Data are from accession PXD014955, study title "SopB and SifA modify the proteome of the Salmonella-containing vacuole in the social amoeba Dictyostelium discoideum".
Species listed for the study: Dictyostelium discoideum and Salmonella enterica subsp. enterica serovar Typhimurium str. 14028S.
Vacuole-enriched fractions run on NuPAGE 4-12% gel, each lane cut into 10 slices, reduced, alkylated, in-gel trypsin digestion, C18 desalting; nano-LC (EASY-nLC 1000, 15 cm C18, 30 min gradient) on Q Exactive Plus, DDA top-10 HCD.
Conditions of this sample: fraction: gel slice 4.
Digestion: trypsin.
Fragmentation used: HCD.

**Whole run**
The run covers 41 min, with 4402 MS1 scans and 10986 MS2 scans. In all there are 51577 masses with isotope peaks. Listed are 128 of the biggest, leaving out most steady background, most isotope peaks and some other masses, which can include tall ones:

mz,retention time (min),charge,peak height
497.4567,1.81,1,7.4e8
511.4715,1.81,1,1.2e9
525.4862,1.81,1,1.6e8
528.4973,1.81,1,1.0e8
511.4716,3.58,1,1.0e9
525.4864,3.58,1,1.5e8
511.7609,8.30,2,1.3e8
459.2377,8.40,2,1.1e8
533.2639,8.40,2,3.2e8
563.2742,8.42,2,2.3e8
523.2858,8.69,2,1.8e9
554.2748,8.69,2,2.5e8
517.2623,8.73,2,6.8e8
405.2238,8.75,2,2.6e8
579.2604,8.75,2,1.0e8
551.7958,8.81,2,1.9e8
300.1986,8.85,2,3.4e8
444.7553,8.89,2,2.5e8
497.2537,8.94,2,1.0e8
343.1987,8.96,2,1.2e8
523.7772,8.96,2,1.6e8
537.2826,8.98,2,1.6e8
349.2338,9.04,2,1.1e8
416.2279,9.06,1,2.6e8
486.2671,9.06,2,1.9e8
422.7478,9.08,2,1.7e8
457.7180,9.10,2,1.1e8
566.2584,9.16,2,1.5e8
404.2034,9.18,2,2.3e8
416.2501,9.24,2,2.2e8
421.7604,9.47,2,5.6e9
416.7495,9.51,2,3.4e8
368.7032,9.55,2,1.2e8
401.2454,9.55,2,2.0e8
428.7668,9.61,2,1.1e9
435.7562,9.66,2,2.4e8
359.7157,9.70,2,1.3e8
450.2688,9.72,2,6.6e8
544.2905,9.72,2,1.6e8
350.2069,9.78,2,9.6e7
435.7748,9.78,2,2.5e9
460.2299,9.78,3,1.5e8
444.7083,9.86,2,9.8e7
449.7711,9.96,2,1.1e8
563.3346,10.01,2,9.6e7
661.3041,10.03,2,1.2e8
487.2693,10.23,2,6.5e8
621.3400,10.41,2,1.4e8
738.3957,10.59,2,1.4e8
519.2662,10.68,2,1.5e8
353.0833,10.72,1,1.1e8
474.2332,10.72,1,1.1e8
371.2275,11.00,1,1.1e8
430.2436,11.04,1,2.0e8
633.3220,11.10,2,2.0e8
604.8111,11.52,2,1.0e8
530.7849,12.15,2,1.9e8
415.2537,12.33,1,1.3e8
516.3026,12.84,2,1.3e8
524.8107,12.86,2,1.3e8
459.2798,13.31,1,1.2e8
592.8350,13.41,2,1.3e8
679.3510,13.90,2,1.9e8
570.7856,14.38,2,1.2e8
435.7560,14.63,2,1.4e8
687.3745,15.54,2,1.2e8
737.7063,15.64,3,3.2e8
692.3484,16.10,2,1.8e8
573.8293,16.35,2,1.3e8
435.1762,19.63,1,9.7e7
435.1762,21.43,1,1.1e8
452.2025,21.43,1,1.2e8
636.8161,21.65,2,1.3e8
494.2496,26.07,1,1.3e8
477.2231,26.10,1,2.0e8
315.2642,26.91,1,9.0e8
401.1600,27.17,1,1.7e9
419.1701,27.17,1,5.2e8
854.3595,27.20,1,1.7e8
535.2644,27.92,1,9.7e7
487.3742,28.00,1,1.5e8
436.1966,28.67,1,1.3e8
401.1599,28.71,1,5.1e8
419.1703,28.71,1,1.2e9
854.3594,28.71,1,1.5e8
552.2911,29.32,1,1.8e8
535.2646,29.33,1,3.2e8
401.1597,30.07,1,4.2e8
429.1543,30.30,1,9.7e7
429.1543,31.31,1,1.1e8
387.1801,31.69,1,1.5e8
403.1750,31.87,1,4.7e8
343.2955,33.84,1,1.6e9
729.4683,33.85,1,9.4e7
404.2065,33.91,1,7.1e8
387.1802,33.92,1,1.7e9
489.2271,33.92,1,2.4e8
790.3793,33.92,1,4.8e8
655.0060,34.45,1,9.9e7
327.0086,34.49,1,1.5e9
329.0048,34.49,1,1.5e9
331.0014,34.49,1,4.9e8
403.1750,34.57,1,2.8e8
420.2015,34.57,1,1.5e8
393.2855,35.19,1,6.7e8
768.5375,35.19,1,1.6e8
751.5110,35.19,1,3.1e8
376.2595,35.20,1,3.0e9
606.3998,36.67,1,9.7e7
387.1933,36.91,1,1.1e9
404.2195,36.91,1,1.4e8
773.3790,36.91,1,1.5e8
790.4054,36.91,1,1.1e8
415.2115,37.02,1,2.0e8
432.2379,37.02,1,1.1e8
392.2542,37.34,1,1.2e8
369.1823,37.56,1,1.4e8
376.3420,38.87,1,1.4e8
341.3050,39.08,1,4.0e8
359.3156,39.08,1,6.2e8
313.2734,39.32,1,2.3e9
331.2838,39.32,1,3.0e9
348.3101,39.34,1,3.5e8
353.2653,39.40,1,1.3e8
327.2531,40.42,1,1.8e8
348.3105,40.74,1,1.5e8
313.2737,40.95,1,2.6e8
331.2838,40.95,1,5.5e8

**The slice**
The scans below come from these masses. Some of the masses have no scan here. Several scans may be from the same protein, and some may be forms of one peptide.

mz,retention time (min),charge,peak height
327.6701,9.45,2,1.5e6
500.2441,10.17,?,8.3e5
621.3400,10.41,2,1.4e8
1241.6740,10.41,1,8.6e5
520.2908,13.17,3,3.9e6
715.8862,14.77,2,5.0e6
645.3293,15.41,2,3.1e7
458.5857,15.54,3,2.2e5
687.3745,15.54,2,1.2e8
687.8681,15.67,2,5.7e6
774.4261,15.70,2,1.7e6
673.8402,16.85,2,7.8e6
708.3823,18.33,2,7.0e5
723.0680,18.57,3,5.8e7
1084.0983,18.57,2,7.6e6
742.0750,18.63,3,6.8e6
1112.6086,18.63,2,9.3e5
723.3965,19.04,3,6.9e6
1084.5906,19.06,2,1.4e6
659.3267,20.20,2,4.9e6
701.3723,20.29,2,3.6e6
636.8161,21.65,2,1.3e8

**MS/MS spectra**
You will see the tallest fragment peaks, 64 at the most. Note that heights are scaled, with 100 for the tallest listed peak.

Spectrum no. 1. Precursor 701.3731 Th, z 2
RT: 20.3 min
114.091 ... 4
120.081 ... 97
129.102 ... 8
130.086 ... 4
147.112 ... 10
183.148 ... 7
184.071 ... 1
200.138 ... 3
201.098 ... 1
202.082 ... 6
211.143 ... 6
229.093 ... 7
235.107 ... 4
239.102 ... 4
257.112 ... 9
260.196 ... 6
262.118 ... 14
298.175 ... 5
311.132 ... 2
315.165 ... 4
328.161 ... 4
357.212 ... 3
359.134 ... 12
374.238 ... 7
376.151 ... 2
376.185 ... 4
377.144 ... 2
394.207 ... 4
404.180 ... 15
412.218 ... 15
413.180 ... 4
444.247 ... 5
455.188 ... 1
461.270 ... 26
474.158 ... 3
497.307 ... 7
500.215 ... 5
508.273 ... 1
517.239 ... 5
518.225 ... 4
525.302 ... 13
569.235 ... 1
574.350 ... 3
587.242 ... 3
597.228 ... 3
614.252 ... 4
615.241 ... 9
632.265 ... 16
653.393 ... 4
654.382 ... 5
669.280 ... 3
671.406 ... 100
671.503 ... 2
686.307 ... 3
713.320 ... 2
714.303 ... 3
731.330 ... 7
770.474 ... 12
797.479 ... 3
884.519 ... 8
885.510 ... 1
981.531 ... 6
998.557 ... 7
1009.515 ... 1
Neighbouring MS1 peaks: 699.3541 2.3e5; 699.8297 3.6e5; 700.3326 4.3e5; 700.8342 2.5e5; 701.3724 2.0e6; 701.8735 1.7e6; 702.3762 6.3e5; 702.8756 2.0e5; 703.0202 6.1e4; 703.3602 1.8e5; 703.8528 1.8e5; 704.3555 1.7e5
Best match: (fo)-IDFNNVPISNIK
Probability correct: 0.80
Source protein: ATP synthase F(1) complex catalytic subunit beta, mitochondrial (atp5f1b, Q55CS9), if the peptide is right
Peaks accounted for:
y1 147.112
y2 260.196
y3 374.238
y4 461.270
y5 574.350
y6 671.406
y7 770.474
y8 884.519
y9 998.557
b2 257.112
b3 404.180
b4 518.225
b5 632.265
b6 731.330
y1-H2O 129.102
y1-NH3 130.086
y3-NH3 357.212
y4-NH3 444.247
y6-H2O 653.393
y6-NH3 654.382
y9-NH3 981.531
b2-H2O 239.102
b4-H2O 500.215
b5-H2O 614.252
b5-NH3 615.241
b6-H2O 713.320
b6-NH3 714.303
a1 114.091
a3 376.185
int PI-CO 183.148
int SN-H2O 184.071
int NN-CO 201.098
int SN 202.082
int PI 211.143
int NN 229.093
int FN 262.118
int PIS 298.175
int ISN 315.165
int NNV 328.161
int DFN 377.144
int PISN 412.218
int PISNI 525.302
immonium F 120.081

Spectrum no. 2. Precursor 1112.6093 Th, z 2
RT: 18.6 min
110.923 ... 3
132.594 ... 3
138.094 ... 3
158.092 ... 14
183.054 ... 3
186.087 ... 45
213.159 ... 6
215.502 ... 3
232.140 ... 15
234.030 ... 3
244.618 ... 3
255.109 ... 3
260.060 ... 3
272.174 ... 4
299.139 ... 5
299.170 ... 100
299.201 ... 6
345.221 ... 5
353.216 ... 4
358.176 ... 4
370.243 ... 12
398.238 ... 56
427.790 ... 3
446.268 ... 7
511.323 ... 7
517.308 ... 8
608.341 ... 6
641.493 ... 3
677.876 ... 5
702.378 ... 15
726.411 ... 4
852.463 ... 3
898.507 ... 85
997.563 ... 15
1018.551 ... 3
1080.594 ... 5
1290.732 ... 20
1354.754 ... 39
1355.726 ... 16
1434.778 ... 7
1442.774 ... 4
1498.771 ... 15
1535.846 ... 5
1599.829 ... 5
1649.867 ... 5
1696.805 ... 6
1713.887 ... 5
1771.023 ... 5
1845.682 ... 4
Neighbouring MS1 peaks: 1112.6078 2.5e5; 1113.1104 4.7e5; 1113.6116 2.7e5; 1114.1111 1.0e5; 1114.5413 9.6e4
Best match: (cam)-GALVLNTGSPLM(ox)VPVGQATLGR
Probability correct: 0.75
Source protein: ATP synthase F(1) complex catalytic subunit beta, mitochondrial (atp5f1b, Q55CS9), if the peptide is right
Peaks accounted for:
y2 232.140
y3 345.221
y4 446.268
y5 517.308
y7 702.378
y9 898.507
y13 1354.754
y13^2 677.876
y16 1599.829
y17 1713.887
b2 186.087
b3 299.170
b4 398.238
b5 511.323
b7 726.411
b11 1080.594
y16-CH4SO 1535.846
b6-NH3 608.341
b9-H2O 852.463
a2 158.092
a4 370.243
int LV 213.159
int VPVG 353.216
int PLM(ox) 358.176

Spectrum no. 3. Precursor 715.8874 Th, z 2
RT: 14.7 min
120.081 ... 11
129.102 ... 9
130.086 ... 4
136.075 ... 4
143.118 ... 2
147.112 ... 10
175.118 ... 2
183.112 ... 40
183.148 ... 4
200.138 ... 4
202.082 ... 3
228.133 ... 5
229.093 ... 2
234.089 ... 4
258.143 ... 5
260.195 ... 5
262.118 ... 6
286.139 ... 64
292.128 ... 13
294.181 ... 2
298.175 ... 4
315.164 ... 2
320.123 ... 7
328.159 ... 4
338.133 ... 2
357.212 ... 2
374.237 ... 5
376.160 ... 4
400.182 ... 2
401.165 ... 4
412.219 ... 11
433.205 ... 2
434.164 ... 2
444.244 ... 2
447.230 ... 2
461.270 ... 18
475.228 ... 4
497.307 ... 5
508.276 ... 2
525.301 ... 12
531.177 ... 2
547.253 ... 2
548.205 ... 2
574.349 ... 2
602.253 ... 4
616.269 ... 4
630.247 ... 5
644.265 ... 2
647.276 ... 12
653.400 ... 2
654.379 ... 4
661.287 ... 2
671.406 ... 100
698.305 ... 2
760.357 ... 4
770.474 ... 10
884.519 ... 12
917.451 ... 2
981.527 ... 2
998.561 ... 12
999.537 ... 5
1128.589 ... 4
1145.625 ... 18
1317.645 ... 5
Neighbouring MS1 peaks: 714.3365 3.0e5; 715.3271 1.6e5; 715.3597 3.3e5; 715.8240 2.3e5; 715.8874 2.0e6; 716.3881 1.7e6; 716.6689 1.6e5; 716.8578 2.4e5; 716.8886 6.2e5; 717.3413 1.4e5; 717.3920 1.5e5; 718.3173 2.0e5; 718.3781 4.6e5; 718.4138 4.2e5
Best match: ID(cam)FNNVPISNIK
Probability correct: 0.45
Other contenders: (cam)-IDFNNVPISNIK (0.30)
Localization is not certain.
Source protein: ATP synthase F(1) complex catalytic subunit beta, mitochondrial (atp5f1b, Q55CS9), if the peptide is right
Fragments explained for the first candidate:
y1 147.112
y2 260.195
y3 374.237
y4 461.270
y5 574.349
y6 671.406
y7 770.474
y8 884.519
y9 998.561
y10 1145.625
b2 286.139
b3 433.205
b4 547.253
b5 661.287
b6 760.357
y1-H2O 129.102
y1-NH3 130.086
y3-NH3 357.212
y4-NH3 444.244
y6-H2O 653.400
y6-NH3 654.379
y9-NH3 981.527
y10-NH3 1128.589
b5-NH3 644.265
a2 258.143
int NI-CO 200.138
int SN 202.082
int NI 228.133
int NN 229.093
int FN 262.118
int D(cam)F-CO 292.128
int PIS 298.175
int ISN 315.164
int D(cam)F 320.123
int NNV 328.159
int FNN 376.160
int PISN 412.219
int D(cam)FN 434.164
int FNNV 475.228
int PISNI 525.301
int D(cam)FNN 548.205
immonium F 120.081

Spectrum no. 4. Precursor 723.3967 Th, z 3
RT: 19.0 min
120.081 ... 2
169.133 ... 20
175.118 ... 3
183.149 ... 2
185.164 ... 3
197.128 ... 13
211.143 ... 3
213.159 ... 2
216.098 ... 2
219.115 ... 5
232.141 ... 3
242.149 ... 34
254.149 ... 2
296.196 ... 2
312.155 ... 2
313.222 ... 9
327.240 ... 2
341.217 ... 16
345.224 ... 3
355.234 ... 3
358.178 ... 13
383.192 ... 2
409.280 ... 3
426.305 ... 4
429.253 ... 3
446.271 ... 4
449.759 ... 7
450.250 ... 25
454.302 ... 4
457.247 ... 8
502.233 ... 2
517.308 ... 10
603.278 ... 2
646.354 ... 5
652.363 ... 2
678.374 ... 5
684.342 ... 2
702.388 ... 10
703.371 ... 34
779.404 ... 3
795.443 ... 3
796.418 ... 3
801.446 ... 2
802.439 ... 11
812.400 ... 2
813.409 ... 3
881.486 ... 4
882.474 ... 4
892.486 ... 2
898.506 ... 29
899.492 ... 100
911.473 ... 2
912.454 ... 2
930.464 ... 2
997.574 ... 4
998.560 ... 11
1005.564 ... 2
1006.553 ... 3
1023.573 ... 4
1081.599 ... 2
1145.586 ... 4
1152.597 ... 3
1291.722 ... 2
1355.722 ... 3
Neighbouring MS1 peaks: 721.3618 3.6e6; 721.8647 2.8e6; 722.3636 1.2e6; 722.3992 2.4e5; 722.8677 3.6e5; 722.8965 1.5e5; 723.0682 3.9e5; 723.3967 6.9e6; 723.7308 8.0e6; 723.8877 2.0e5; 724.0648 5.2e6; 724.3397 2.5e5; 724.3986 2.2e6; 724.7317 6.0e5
Best match: GALVLNTGSPLM(ox)VPVGQ(deam)ATLGR
Probability correct: 0.99
Source protein: ATP synthase F(1) complex catalytic subunit beta, mitochondrial (atp5f1b, Q55CS9)
Peaks accounted for:
y1 175.118
y2 232.141
y3 345.224
y4 446.271
y5 517.308
y6 646.354
y7 703.371
y8 802.439
y9 899.492
y9^2 450.250
y10 998.560
y11 1145.586
y13 1355.722
y13^2 678.374
b3 242.149
b4 341.217
b5 454.302
b11 1023.573
y9-H2O 881.486
y11-CH4SO 1081.599
b7-NH3 652.363
b9-NH3 796.418
b10-H2O 892.486
b11-H2O 1005.564
b11-NH3 1006.553
b12-H2O 1152.597
a4 313.222
a5 426.305
int VP-CO 169.133
int PL-CO 183.149
int LV-CO 185.164
int VP 197.128
int PL 211.143
int LV 213.159
int NT 216.098
int PVG 254.149
int VPV 296.196
int PLM(ox) 358.178
int PVGQ(deam) 383.192
int PLM(ox)V 457.247

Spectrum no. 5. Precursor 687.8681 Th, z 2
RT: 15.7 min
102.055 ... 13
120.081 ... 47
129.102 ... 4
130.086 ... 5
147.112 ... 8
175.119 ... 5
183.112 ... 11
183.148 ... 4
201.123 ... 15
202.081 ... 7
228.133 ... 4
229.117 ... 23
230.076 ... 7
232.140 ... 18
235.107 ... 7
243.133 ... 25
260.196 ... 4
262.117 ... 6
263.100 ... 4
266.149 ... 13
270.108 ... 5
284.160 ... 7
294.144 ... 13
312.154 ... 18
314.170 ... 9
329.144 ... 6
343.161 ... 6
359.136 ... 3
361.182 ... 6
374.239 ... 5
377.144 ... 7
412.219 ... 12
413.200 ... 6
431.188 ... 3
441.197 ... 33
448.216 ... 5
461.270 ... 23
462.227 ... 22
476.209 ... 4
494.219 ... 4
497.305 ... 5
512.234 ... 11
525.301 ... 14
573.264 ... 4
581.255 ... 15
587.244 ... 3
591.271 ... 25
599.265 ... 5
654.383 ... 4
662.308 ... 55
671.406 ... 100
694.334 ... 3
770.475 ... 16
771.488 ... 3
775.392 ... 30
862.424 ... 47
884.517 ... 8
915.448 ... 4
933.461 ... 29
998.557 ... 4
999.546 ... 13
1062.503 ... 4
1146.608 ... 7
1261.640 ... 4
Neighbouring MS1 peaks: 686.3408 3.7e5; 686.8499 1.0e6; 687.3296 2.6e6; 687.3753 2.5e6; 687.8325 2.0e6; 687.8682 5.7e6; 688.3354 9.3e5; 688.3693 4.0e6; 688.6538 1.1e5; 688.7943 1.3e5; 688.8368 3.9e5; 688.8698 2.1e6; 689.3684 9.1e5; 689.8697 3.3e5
Best match: IDFN(deam)NVPISNIK
Probability correct: 0.95
Source protein: ATP synthase F(1) complex catalytic subunit beta, mitochondrial (atp5f1b, Q55CS9)
Peaks accounted for:
y1 147.112
y2 260.196
y3 374.239
y4 461.270
y6 671.406
y7 770.475
y8 884.517
y9 999.546
y10 1146.608
y11 1261.640
b2 229.117
y1-H2O 129.102
y1-NH3 130.086
y6-NH3 654.383
b5-H2O 587.244
a2 201.123
int N(deam)NV 329.144
int FN(deam)N 377.144
int PISN 412.219
int FN(deam)NV 476.209
int PISNI 525.301
immonium F 120.081

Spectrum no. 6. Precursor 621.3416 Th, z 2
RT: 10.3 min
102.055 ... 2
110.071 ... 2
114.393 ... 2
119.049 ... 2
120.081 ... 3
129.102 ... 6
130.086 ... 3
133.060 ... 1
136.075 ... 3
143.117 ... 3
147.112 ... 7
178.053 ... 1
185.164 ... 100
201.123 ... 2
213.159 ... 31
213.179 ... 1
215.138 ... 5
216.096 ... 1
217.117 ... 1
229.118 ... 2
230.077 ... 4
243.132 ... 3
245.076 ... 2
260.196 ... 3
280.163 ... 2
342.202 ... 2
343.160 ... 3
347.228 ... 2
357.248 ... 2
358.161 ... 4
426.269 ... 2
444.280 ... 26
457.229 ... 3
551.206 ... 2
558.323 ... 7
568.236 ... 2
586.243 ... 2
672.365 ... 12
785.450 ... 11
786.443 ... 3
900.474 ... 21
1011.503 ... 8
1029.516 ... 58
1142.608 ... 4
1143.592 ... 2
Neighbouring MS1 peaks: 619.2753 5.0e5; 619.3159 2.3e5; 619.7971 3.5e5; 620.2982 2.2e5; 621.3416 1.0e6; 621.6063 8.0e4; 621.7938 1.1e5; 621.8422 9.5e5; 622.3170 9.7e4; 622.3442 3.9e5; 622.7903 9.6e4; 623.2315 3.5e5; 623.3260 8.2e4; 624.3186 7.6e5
Best match: VIEDLNNPSLK
Probability correct: 0.99
Source protein: ATP synthase F(1) complex catalytic subunit beta, mitochondrial (atp5f1b, Q55CS9)
Peaks accounted for:
y1 147.112
y2 260.196
y3 347.228
y4 444.280
y5 558.323
y6 672.365
y7 785.450
y8 900.474
y9 1029.516
y10 1142.608
b2 213.159
b3 342.202
b4 457.229
y1-H2O 129.102
y1-NH3 130.086
y4-H2O 426.269
y9-H2O 1011.503
a2 185.164
int SL 201.123
int IE-CO 215.138
int DL 229.118
int IE 243.132
int ED 245.076
int DLN 343.160
int IED 358.161
immonium E 102.055

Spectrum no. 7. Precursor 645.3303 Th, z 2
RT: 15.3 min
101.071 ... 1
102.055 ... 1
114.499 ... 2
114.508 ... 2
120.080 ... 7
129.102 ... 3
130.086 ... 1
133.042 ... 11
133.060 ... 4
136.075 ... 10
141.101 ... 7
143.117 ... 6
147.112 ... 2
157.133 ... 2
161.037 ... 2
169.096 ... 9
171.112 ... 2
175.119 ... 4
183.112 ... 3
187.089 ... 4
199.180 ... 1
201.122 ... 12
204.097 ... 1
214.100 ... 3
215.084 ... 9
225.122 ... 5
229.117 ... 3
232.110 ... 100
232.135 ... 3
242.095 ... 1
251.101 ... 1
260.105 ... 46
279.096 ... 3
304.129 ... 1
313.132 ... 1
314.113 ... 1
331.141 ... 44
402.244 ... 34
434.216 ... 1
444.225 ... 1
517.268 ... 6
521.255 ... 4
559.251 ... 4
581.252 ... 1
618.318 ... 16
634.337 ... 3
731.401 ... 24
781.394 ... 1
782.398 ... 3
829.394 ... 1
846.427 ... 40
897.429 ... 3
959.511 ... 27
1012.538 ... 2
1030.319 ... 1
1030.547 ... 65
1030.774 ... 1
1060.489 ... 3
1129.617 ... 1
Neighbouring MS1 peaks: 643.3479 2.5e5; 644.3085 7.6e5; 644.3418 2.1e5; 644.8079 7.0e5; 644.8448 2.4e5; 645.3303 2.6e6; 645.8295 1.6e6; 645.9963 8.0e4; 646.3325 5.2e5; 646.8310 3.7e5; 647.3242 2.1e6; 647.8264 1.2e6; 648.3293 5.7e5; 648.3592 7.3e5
Best match: C(cam)VALDITDGLGR
Probability correct: 0.99
Source protein: ATP synthase F(1) complex catalytic subunit beta, mitochondrial (atp5f1b, Q55CS9)
Peaks accounted for:
y1 175.119
y4 402.244
y5 517.268
y6 618.318
y7 731.401
y8 846.427
y9 959.511
y10 1030.547
y11 1129.617
b2 260.105
b3 331.141
b4 444.225
b5 559.251
y8-NH3 829.394
y10-H2O 1012.538
b2-H2O 242.095
b3-H2O 313.132
a1 133.042
a2 232.110
int VA-CO 143.117
int VA 171.112
int LD-CO 201.122
int LD 229.117

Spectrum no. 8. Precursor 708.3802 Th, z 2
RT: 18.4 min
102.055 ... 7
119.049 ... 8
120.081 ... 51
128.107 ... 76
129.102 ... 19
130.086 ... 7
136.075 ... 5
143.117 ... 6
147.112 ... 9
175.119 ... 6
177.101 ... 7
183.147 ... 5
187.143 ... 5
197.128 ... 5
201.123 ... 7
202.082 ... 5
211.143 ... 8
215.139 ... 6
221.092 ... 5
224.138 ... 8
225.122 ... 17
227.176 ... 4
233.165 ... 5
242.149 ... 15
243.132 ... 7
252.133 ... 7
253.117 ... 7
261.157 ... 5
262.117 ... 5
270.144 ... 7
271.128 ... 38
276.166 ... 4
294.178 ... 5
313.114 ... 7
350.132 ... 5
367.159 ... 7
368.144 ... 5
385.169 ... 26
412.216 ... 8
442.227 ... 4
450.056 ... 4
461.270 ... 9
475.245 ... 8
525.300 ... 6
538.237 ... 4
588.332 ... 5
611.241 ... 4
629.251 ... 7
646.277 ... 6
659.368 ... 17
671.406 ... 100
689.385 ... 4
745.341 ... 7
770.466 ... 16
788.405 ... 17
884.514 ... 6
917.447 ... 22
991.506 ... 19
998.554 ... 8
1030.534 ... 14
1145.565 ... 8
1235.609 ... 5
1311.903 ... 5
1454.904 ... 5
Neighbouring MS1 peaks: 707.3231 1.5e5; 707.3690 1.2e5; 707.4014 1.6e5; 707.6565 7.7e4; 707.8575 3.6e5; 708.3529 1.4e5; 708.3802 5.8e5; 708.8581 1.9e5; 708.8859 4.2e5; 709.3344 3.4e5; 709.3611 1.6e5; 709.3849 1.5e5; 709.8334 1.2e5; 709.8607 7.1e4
Against scan 5, this peptide measures about 41.02 Da heavier. Shared peaks include scan 5's y1, y4, y6, y7 and y8.
Best match: (ac)-IDFNNVPISNIK
Probability correct: 0.65
Source protein: ATP synthase F(1) complex catalytic subunit beta, mitochondrial (atp5f1b, Q55CS9), if the peptide is right
Peaks accounted for:
y1 147.112
y4 461.270
y6 671.406
y7 770.466
y8 884.514
y9 998.554
b2 271.128
b5 646.277
b6 745.341
y1-H2O 129.102
y1-NH3 130.086
b2-H2O 253.117
b5-NH3 629.251
a1 128.107
a2 243.132
int PI-CO 183.147
int VP 197.128
int IS 201.123
int SN 202.082
int PI 211.143
int FN 262.117
int PISN 412.216
int PISNI 525.300
immonium F 120.081

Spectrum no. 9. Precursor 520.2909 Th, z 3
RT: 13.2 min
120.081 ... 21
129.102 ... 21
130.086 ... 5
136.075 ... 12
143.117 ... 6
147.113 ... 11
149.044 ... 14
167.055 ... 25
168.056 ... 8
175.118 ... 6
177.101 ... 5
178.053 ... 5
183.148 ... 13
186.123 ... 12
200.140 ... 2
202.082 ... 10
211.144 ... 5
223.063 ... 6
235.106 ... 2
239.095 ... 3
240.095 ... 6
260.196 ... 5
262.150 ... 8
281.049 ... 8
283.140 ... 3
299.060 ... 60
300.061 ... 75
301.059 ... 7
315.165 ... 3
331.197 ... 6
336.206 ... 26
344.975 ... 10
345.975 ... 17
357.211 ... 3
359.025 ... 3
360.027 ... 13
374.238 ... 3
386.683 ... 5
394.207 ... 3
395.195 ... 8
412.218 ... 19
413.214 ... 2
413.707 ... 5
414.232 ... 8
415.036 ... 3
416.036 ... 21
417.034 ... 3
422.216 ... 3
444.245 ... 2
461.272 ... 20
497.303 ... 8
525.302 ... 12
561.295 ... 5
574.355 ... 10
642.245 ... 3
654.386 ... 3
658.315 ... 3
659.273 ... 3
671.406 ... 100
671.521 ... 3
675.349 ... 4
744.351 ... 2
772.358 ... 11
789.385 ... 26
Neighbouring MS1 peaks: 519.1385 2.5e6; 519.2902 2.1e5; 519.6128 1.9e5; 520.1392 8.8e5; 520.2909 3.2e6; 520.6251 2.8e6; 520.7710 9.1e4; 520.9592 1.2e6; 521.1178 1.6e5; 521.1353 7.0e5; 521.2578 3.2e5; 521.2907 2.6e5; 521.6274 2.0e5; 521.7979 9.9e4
Against scan 5, this peptide measures about 184.13 Da heavier. Recurring here: that scan's y1, y2, y3, y4 and y6.
Best match: GKIDFNNVPISNIK
Probability correct: 0.99
Source protein: ATP synthase F(1) complex catalytic subunit beta, mitochondrial (atp5f1b, Q55CS9)
Peaks accounted for:
y1 147.113
y2 260.196
y3 374.238
y4 461.272
y5 574.355
y6 671.406
y6^2 336.206
b2 186.123
b4 414.232
b5 561.295
b6 675.349
b7 789.385
b7^2 395.195
y1-H2O 129.102
y1-NH3 130.086
y3-NH3 357.211
y4-NH3 444.245
y6-NH3 654.386
b6-NH3 658.315
b7-NH3 772.358
b7-NH3^2 386.683
int ISN 315.165
int PISN 412.218
int PISNI 525.302
immonium F 120.081

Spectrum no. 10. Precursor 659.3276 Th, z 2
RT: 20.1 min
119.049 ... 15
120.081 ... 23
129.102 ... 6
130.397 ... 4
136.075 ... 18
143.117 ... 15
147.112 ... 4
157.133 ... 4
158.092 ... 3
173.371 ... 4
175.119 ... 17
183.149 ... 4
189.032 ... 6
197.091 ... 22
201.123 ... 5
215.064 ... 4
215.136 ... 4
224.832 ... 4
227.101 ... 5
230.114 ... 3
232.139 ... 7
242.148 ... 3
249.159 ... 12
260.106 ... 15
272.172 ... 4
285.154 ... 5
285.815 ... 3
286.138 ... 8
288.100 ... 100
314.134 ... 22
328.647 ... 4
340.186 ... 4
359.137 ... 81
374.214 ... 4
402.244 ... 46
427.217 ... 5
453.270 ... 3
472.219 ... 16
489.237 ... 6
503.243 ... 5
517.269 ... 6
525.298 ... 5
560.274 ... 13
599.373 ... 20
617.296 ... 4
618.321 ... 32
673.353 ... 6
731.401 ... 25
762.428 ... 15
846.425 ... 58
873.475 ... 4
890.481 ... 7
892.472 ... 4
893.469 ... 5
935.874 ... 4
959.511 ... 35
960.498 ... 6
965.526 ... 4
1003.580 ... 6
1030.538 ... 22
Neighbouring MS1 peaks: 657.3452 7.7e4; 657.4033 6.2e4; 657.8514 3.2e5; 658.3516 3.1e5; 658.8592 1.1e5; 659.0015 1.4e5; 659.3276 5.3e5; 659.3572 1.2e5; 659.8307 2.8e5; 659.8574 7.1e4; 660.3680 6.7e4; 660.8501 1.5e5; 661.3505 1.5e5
Compared with scan 7, the neutral mass is about 27.99 Da heavier. Recurring here: scan 7's y1, y4, y5, y6, y7, y8, y9 and y10. Moved by the same mass: scan 7's b2 to 288.100, b3 to 359.137, b4 to 472.219.
Best match: (fo)-C(cam)VALDITDGLGR
Probability correct: 0.90
Source protein: ATP synthase F(1) complex catalytic subunit beta, mitochondrial (atp5f1b, Q55CS9)
Peaks accounted for:
y1 175.119
y2 232.139
y4 402.244
y5 517.269
y6 618.321
y7 731.401
y8 846.425
y9 959.511
y10 1030.538
b1 189.032
b2 288.100
b3 359.137
b4 472.219
y1-NH3 158.092
a2 260.106
int IT 215.136
int DGL 286.138

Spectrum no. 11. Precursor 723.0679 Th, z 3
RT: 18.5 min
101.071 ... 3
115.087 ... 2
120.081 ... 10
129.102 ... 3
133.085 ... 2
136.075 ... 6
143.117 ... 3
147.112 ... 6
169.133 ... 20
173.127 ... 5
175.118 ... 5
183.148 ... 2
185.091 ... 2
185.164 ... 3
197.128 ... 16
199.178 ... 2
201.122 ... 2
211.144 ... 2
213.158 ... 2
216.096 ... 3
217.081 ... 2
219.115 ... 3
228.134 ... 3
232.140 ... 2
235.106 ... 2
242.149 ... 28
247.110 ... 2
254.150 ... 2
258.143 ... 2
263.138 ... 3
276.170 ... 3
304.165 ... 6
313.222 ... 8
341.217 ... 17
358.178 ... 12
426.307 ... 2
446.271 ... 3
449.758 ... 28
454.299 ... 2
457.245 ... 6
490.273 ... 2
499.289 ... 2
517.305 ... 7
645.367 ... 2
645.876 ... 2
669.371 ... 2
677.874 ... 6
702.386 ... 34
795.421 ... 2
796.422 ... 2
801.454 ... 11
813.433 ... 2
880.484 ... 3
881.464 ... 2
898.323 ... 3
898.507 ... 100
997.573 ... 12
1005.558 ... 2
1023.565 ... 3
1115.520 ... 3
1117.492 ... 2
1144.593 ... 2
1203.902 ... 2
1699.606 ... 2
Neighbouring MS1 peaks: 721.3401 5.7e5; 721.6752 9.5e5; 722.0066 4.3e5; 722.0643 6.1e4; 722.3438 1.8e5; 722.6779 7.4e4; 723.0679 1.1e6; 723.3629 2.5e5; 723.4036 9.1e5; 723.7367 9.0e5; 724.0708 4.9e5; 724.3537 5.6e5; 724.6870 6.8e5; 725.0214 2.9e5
Against scan 4, this peptide measures about 0.99 Da lighter. Shared peaks include that scan's b3, b4, b5, b11, y1, y2, y4 and y5. Moved by the same mass, divided by the ion's charge: scan 4's y6 to 645.367, y7 to 702.386, y8 to 801.454, y9 to 898.507, y9^2 to 449.758.
Best match: GALVLNTGSPLM(ox)VPVGQATLGR
Probability correct: 0.99
Source protein: ATP synthase F(1) complex catalytic subunit beta, mitochondrial (atp5f1b, Q55CS9)
Peaks accounted for:
y1 175.118
y2 232.140
y4 446.271
y5 517.305
y6 645.367
y7 702.386
y8 801.454
y9 898.507
y9^2 449.758
y10 997.573
y10^2 499.289
y13^2 677.874
b3 242.149
b4 341.217
b5 454.299
b9 813.433
b11 1023.565
y9-H2O 880.484
y13-CH4SO^2 645.876
y13-NH3^2 669.371
b9-H2O 795.421
b9-NH3 796.422
b11-H2O 1005.558
a2 101.071
a4 313.222
a5 426.307
int VP-CO 169.133
int PL-CO 183.148
int SP 185.091
int LV-CO 185.164
int VP 197.128
int PL 211.144
int LV 213.158
int NT 216.096
int M(ox)V-CO 219.115
int LN 228.134
int M(ox)V 247.110
int PVG 254.150
int PLM(ox) 358.178
int PLM(ox)V 457.245

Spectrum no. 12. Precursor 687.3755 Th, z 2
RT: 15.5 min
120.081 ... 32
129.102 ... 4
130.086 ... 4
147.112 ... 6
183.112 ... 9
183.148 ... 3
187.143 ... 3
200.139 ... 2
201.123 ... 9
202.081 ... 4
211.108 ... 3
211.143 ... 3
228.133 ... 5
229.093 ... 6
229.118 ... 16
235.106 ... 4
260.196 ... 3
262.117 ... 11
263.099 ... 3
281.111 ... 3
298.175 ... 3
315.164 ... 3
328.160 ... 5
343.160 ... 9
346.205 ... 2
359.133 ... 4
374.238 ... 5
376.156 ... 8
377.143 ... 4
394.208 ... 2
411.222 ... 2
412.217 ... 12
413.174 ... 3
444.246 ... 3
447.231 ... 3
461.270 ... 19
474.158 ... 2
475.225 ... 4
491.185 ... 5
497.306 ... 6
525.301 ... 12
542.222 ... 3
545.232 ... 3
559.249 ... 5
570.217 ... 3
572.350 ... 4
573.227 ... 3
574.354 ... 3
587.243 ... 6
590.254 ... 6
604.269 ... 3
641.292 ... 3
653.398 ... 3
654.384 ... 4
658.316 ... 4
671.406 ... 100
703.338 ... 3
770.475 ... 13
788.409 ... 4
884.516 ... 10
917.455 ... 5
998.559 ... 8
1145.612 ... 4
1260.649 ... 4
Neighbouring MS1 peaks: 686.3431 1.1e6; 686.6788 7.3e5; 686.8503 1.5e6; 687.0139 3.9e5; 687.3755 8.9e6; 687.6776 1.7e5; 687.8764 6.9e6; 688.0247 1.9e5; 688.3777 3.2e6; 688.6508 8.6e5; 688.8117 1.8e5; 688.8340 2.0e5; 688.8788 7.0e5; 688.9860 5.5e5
Against scan 5, the neutral mass is about 0.99 Da lighter. Shared peaks include scan 5's b2, y1, y2, y3, y4, y6, y7 and y8. Shifted by that mass: that scan's y9 to 998.559, y11 to 1260.649.
Best match: IDFNNVPISNIK
Probability correct: 0.99
Source protein: ATP synthase F(1) complex catalytic subunit beta, mitochondrial (atp5f1b, Q55CS9)
Peaks accounted for:
y1 147.112
y2 260.196
y3 374.238
y4 461.270
y5 574.354
y6 671.406
y7 770.475
y8 884.516
y9 998.559
y11 1260.649
b2 229.118
b5 604.269
b6 703.338
y1-H2O 129.102
y1-NH3 130.086
y4-NH3 444.246
y6-H2O 653.398
y6-NH3 654.384
b2-H2O 211.108
b5-NH3 587.243
a2 201.123
int PI-CO 183.148
int NI-CO 200.139
int SN 202.081
int PI 211.143
int NI 228.133
int NN 229.093
int FN 262.117
int PIS 298.175
int ISN 315.164
int NNV 328.160
int DFN 377.143
int PISN 412.217
int FNNV 475.225
int DFNN 491.185
int PISNI 525.301
immonium F 120.081

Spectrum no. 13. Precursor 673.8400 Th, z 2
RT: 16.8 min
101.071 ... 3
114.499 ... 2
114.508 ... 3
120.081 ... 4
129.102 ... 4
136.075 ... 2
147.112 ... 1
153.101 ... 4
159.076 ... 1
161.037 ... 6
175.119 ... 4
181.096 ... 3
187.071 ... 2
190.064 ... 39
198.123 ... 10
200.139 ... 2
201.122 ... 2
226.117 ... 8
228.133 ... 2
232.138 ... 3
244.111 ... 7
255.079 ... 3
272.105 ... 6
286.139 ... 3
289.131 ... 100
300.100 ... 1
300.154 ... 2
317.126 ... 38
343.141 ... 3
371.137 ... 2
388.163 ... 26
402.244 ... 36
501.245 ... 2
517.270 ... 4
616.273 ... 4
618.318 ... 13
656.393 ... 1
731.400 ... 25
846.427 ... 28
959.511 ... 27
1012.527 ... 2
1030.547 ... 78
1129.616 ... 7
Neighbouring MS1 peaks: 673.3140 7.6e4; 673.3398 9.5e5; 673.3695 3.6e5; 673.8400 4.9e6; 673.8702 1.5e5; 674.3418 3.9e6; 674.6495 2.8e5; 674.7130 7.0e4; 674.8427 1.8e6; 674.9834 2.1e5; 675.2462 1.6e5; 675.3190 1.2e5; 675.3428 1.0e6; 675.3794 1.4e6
Relative to scan 7, this peptide measures about 57.02 Da heavier. Shared peaks include scan 7's y4, y5, y6, y7, y8, y9, y10 and y11. Shifted by that mass: scan 7's b2 to 317.126, b3 to 388.163, b4 to 501.245, b5 to 616.273.
Best match: (cam)-C(cam)VALDITDGLGR
Probability correct: 0.70
Source protein: ATP synthase F(1) complex catalytic subunit beta, mitochondrial (atp5f1b, Q55CS9), if the peptide is right
Peaks accounted for:
y1 175.119
y2 232.138
y4 402.244
y5 517.270
y6 618.318
y7 731.400
y8 846.427
y9 959.511
y10 1030.547
y11 1129.616
b2 317.126
b3 388.163
b4 501.245
b5 616.273
a1 190.064
a2 289.131
int GLG 228.133
int DGL 286.139
int ALD 300.154

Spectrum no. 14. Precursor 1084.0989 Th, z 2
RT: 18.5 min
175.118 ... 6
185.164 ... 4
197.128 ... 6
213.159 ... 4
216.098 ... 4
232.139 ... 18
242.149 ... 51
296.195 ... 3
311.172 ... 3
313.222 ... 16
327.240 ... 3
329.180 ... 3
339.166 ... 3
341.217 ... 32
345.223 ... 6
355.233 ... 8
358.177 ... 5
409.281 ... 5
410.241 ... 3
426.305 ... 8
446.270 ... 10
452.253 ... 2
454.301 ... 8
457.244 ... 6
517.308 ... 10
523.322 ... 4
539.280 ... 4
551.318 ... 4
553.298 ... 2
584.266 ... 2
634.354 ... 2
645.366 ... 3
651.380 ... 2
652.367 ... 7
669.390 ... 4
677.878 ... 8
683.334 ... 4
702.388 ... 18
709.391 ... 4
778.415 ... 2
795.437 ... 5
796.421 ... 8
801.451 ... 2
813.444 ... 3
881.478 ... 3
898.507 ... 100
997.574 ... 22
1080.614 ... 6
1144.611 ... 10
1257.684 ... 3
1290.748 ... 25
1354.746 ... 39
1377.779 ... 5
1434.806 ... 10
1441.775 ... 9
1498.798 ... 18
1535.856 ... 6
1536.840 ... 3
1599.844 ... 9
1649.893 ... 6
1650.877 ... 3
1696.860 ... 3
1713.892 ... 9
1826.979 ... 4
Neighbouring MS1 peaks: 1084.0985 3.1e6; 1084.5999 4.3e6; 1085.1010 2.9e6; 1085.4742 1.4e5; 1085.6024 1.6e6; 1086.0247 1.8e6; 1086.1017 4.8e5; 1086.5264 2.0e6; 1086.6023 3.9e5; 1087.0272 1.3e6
Same neutral mass as scan 11, in a different charge state and at about the same time. Recurring here: scan 11's y4, y5, y6, y7, y8, y9, y10 and y13^2.
Best match: GALVLNTGSPLM(ox)VPVGQATLGR
Probability correct: 0.99
Source protein: ATP synthase F(1) complex catalytic subunit beta, mitochondrial (atp5f1b, Q55CS9)
Peaks accounted for:
y1 175.118
y2 232.139
y3 345.223
y4 446.270
y5 517.308
y6 645.366
y7 702.388
y8 801.451
y9 898.507
y10 997.574
y11 1144.611
y12 1257.684
y13 1354.746
y13^2 677.878
y14 1441.775
y15 1498.798
y16 1599.844
y17 1713.892
y18 1826.979
b3 242.149
b4 341.217
b5 454.301
b7 669.390
b9 813.444
b17 1650.877
y9-NH3 881.478
y11-CH4SO 1080.614
y13-CH4SO 1290.748
y14-CH4SO 1377.779
y15-CH4SO 1434.806
y16-CH4SO 1535.856
y17-CH4SO 1649.893
y17-NH3 1696.860
b6-NH3 551.318
b7-H2O 651.380
b7-NH3 652.367
b8-NH3 709.391
b9-H2O 795.437
b9-NH3 796.421
a4 313.222
a5 426.305
int LV-CO 185.164
int VP 197.128
int LV 213.159
int NT 216.098
int VPV 296.195
int LNT-H2O 311.172
int LNT 329.180
int PLM(ox) 358.177
int PLM(ox)V 457.244

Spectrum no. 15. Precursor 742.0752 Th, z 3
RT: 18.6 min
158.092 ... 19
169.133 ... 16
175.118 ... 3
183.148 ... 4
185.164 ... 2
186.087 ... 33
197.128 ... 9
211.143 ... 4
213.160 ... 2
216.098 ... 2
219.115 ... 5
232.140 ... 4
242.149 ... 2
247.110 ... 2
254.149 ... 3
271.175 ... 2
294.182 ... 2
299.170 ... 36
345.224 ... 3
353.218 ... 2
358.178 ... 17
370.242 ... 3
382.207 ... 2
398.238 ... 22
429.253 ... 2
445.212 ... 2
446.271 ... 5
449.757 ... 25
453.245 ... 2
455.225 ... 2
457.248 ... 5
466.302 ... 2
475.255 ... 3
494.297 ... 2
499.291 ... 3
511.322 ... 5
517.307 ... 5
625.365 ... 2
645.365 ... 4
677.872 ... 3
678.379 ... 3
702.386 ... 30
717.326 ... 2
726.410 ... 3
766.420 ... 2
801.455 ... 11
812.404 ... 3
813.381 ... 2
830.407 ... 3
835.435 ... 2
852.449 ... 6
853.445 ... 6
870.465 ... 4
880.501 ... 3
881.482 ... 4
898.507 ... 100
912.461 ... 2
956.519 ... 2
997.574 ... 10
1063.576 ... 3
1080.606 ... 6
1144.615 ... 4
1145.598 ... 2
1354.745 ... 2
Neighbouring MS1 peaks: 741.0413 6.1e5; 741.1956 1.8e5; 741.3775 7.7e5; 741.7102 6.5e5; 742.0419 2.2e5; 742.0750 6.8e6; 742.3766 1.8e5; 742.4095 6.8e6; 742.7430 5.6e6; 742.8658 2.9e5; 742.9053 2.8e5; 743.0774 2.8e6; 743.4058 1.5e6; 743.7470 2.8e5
Compared with scan 14, this peptide measures about 57.02 Da heavier. The peaks in common include that scan's y6, y7, y8, y9, y10, y11, y13 and y13^2. Moved by the same mass: that scan's b3 to 299.170, b4 to 398.238, b5 to 511.322, b7 to 726.410, b9 to 870.465.
Best match: (cam)-GALVLNTGSPLM(ox)VPVGQATLGR
Probability correct: 0.75
Source protein: ATP synthase F(1) complex catalytic subunit beta, mitochondrial (atp5f1b, Q55CS9), if the peptide is right
Peaks accounted for:
y1 175.118
y2 232.140
y3 345.224
y4 446.271
y5 517.307
y6 645.365
y7 702.386
y8 801.455
y9 898.507
y9^2 449.757
y10 997.574
y10^2 499.291
y11 1144.615
y13 1354.745
y13^2 677.872
b2 186.087
b3 299.170
b4 398.238
b5 511.322
b6 625.365
b7 726.410
b9 870.465
b11 1080.606
y9-H2O 880.501
y9-NH3 881.482
b9-H2O 852.449
b9-NH3 853.445
b11-NH3 1063.576
a2 158.092
a3 271.175
a4 370.242
int VP-CO 169.133
int PL-CO 183.148
int LV-CO 185.164
int VP 197.128
int PL 211.143
int LV 213.160
int NT 216.098
int M(ox)V-CO 219.115
int M(ox)V 247.110
int PVG 254.149
int VPVG 353.218
int PLM(ox) 358.178
int PVGQ 382.207
int SPLM(ox) 445.212
int PVGQA 453.245
int PLM(ox)V 457.248
y13^2 13C 678.379

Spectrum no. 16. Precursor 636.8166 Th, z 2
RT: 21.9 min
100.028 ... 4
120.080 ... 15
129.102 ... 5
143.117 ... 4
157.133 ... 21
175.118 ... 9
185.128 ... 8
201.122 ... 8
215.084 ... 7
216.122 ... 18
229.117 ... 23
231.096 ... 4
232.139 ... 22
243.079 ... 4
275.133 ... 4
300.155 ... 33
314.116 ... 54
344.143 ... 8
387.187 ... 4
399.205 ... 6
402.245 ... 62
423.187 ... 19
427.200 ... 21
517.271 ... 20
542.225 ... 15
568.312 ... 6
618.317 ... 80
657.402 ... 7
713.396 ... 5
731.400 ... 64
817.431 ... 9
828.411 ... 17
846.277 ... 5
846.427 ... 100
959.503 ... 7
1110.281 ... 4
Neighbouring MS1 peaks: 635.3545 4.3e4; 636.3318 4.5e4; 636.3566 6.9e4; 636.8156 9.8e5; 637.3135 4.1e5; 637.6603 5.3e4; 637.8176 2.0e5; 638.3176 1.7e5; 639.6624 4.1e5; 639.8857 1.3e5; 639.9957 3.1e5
Compared with scan 7, this peptide measures about 17.03 Da lighter. Recurring here: that scan's y1, y4, y5, y6, y7, y8 and y9. Shifted by that mass: that scan's b2 to 243.079, b3 to 314.116, b4 to 427.200, b5 to 542.225.
Best match: C(pyrocam)VALDITDGLGR
Probability correct: 0.75
Source protein: ATP synthase F(1) complex catalytic subunit beta, mitochondrial (atp5f1b, Q55CS9), if the peptide is right
Peaks accounted for:
y1 175.118
y2 232.139
y4 402.245
y5 517.271
y6 618.317
y7 731.400
y8 846.427
y9 959.503
b2 243.079
b3 314.116
b4 427.200
b5 542.225
y7-H2O 713.396
y8-H2O 828.411
a2 215.084
a4 399.205
int AL-CO 157.133
int AL 185.128
int LD-CO 201.122
int LD 229.117
int ALD 300.155
int ITDG 387.187

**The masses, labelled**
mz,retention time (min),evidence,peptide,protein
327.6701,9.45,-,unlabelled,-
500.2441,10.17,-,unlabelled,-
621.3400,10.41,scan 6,VIEDLNNPSLK,atp5f1b
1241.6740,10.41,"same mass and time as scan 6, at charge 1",VIEDLNNPSLK,atp5f1b
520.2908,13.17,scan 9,GKIDFNNVPISNIK,atp5f1b
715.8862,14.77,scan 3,ID(cam)FNNVPISNIK (only a guess),"atp5f1b, if the peptide is right"
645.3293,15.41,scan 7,C(cam)VALDITDGLGR,atp5f1b
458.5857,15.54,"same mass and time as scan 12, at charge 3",IDFNNVPISNIK,atp5f1b
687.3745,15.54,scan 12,IDFNNVPISNIK,atp5f1b
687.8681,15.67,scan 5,IDFN(deam)NVPISNIK,atp5f1b
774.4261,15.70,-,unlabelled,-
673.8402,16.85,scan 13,(cam)-C(cam)VALDITDGLGR (uncertain),"atp5f1b, if the peptide is right"
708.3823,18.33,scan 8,(ac)-IDFNNVPISNIK (uncertain),"atp5f1b, if the peptide is right"
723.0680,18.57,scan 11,GALVLNTGSPLM(ox)VPVGQATLGR,atp5f1b
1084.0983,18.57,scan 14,GALVLNTGSPLM(ox)VPVGQATLGR,atp5f1b
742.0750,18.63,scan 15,(cam)-GALVLNTGSPLM(ox)VPVGQATLGR (uncertain),"atp5f1b, if the peptide is right"
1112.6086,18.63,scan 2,(cam)-GALVLNTGSPLM(ox)VPVGQATLGR (uncertain),"atp5f1b, if the peptide is right"
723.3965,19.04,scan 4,GALVLNTGSPLM(ox)VPVGQ(deam)ATLGR,atp5f1b
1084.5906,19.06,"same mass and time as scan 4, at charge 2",GALVLNTGSPLM(ox)VPVGQ(deam)ATLGR,atp5f1b
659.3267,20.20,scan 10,(fo)-C(cam)VALDITDGLGR,atp5f1b
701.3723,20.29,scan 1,(fo)-IDFNNVPISNIK (uncertain),"atp5f1b, if the peptide is right"
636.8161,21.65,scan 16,C(pyrocam)VALDITDGLGR (uncertain),"atp5f1b, if the peptide is right"

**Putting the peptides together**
- Scans 4, 5, 6, 7, 9, 10, 11, 12 and 14: 5 peptides of ATP synthase F(1) complex catalytic subunit beta, mitochondrial (atp5f1b, Q55CS9). These scans cover residues 120-144 and 160-193 of its 651 residues. Scans 1, 2, 3, 8, 13, 15 and 16 may belong here too.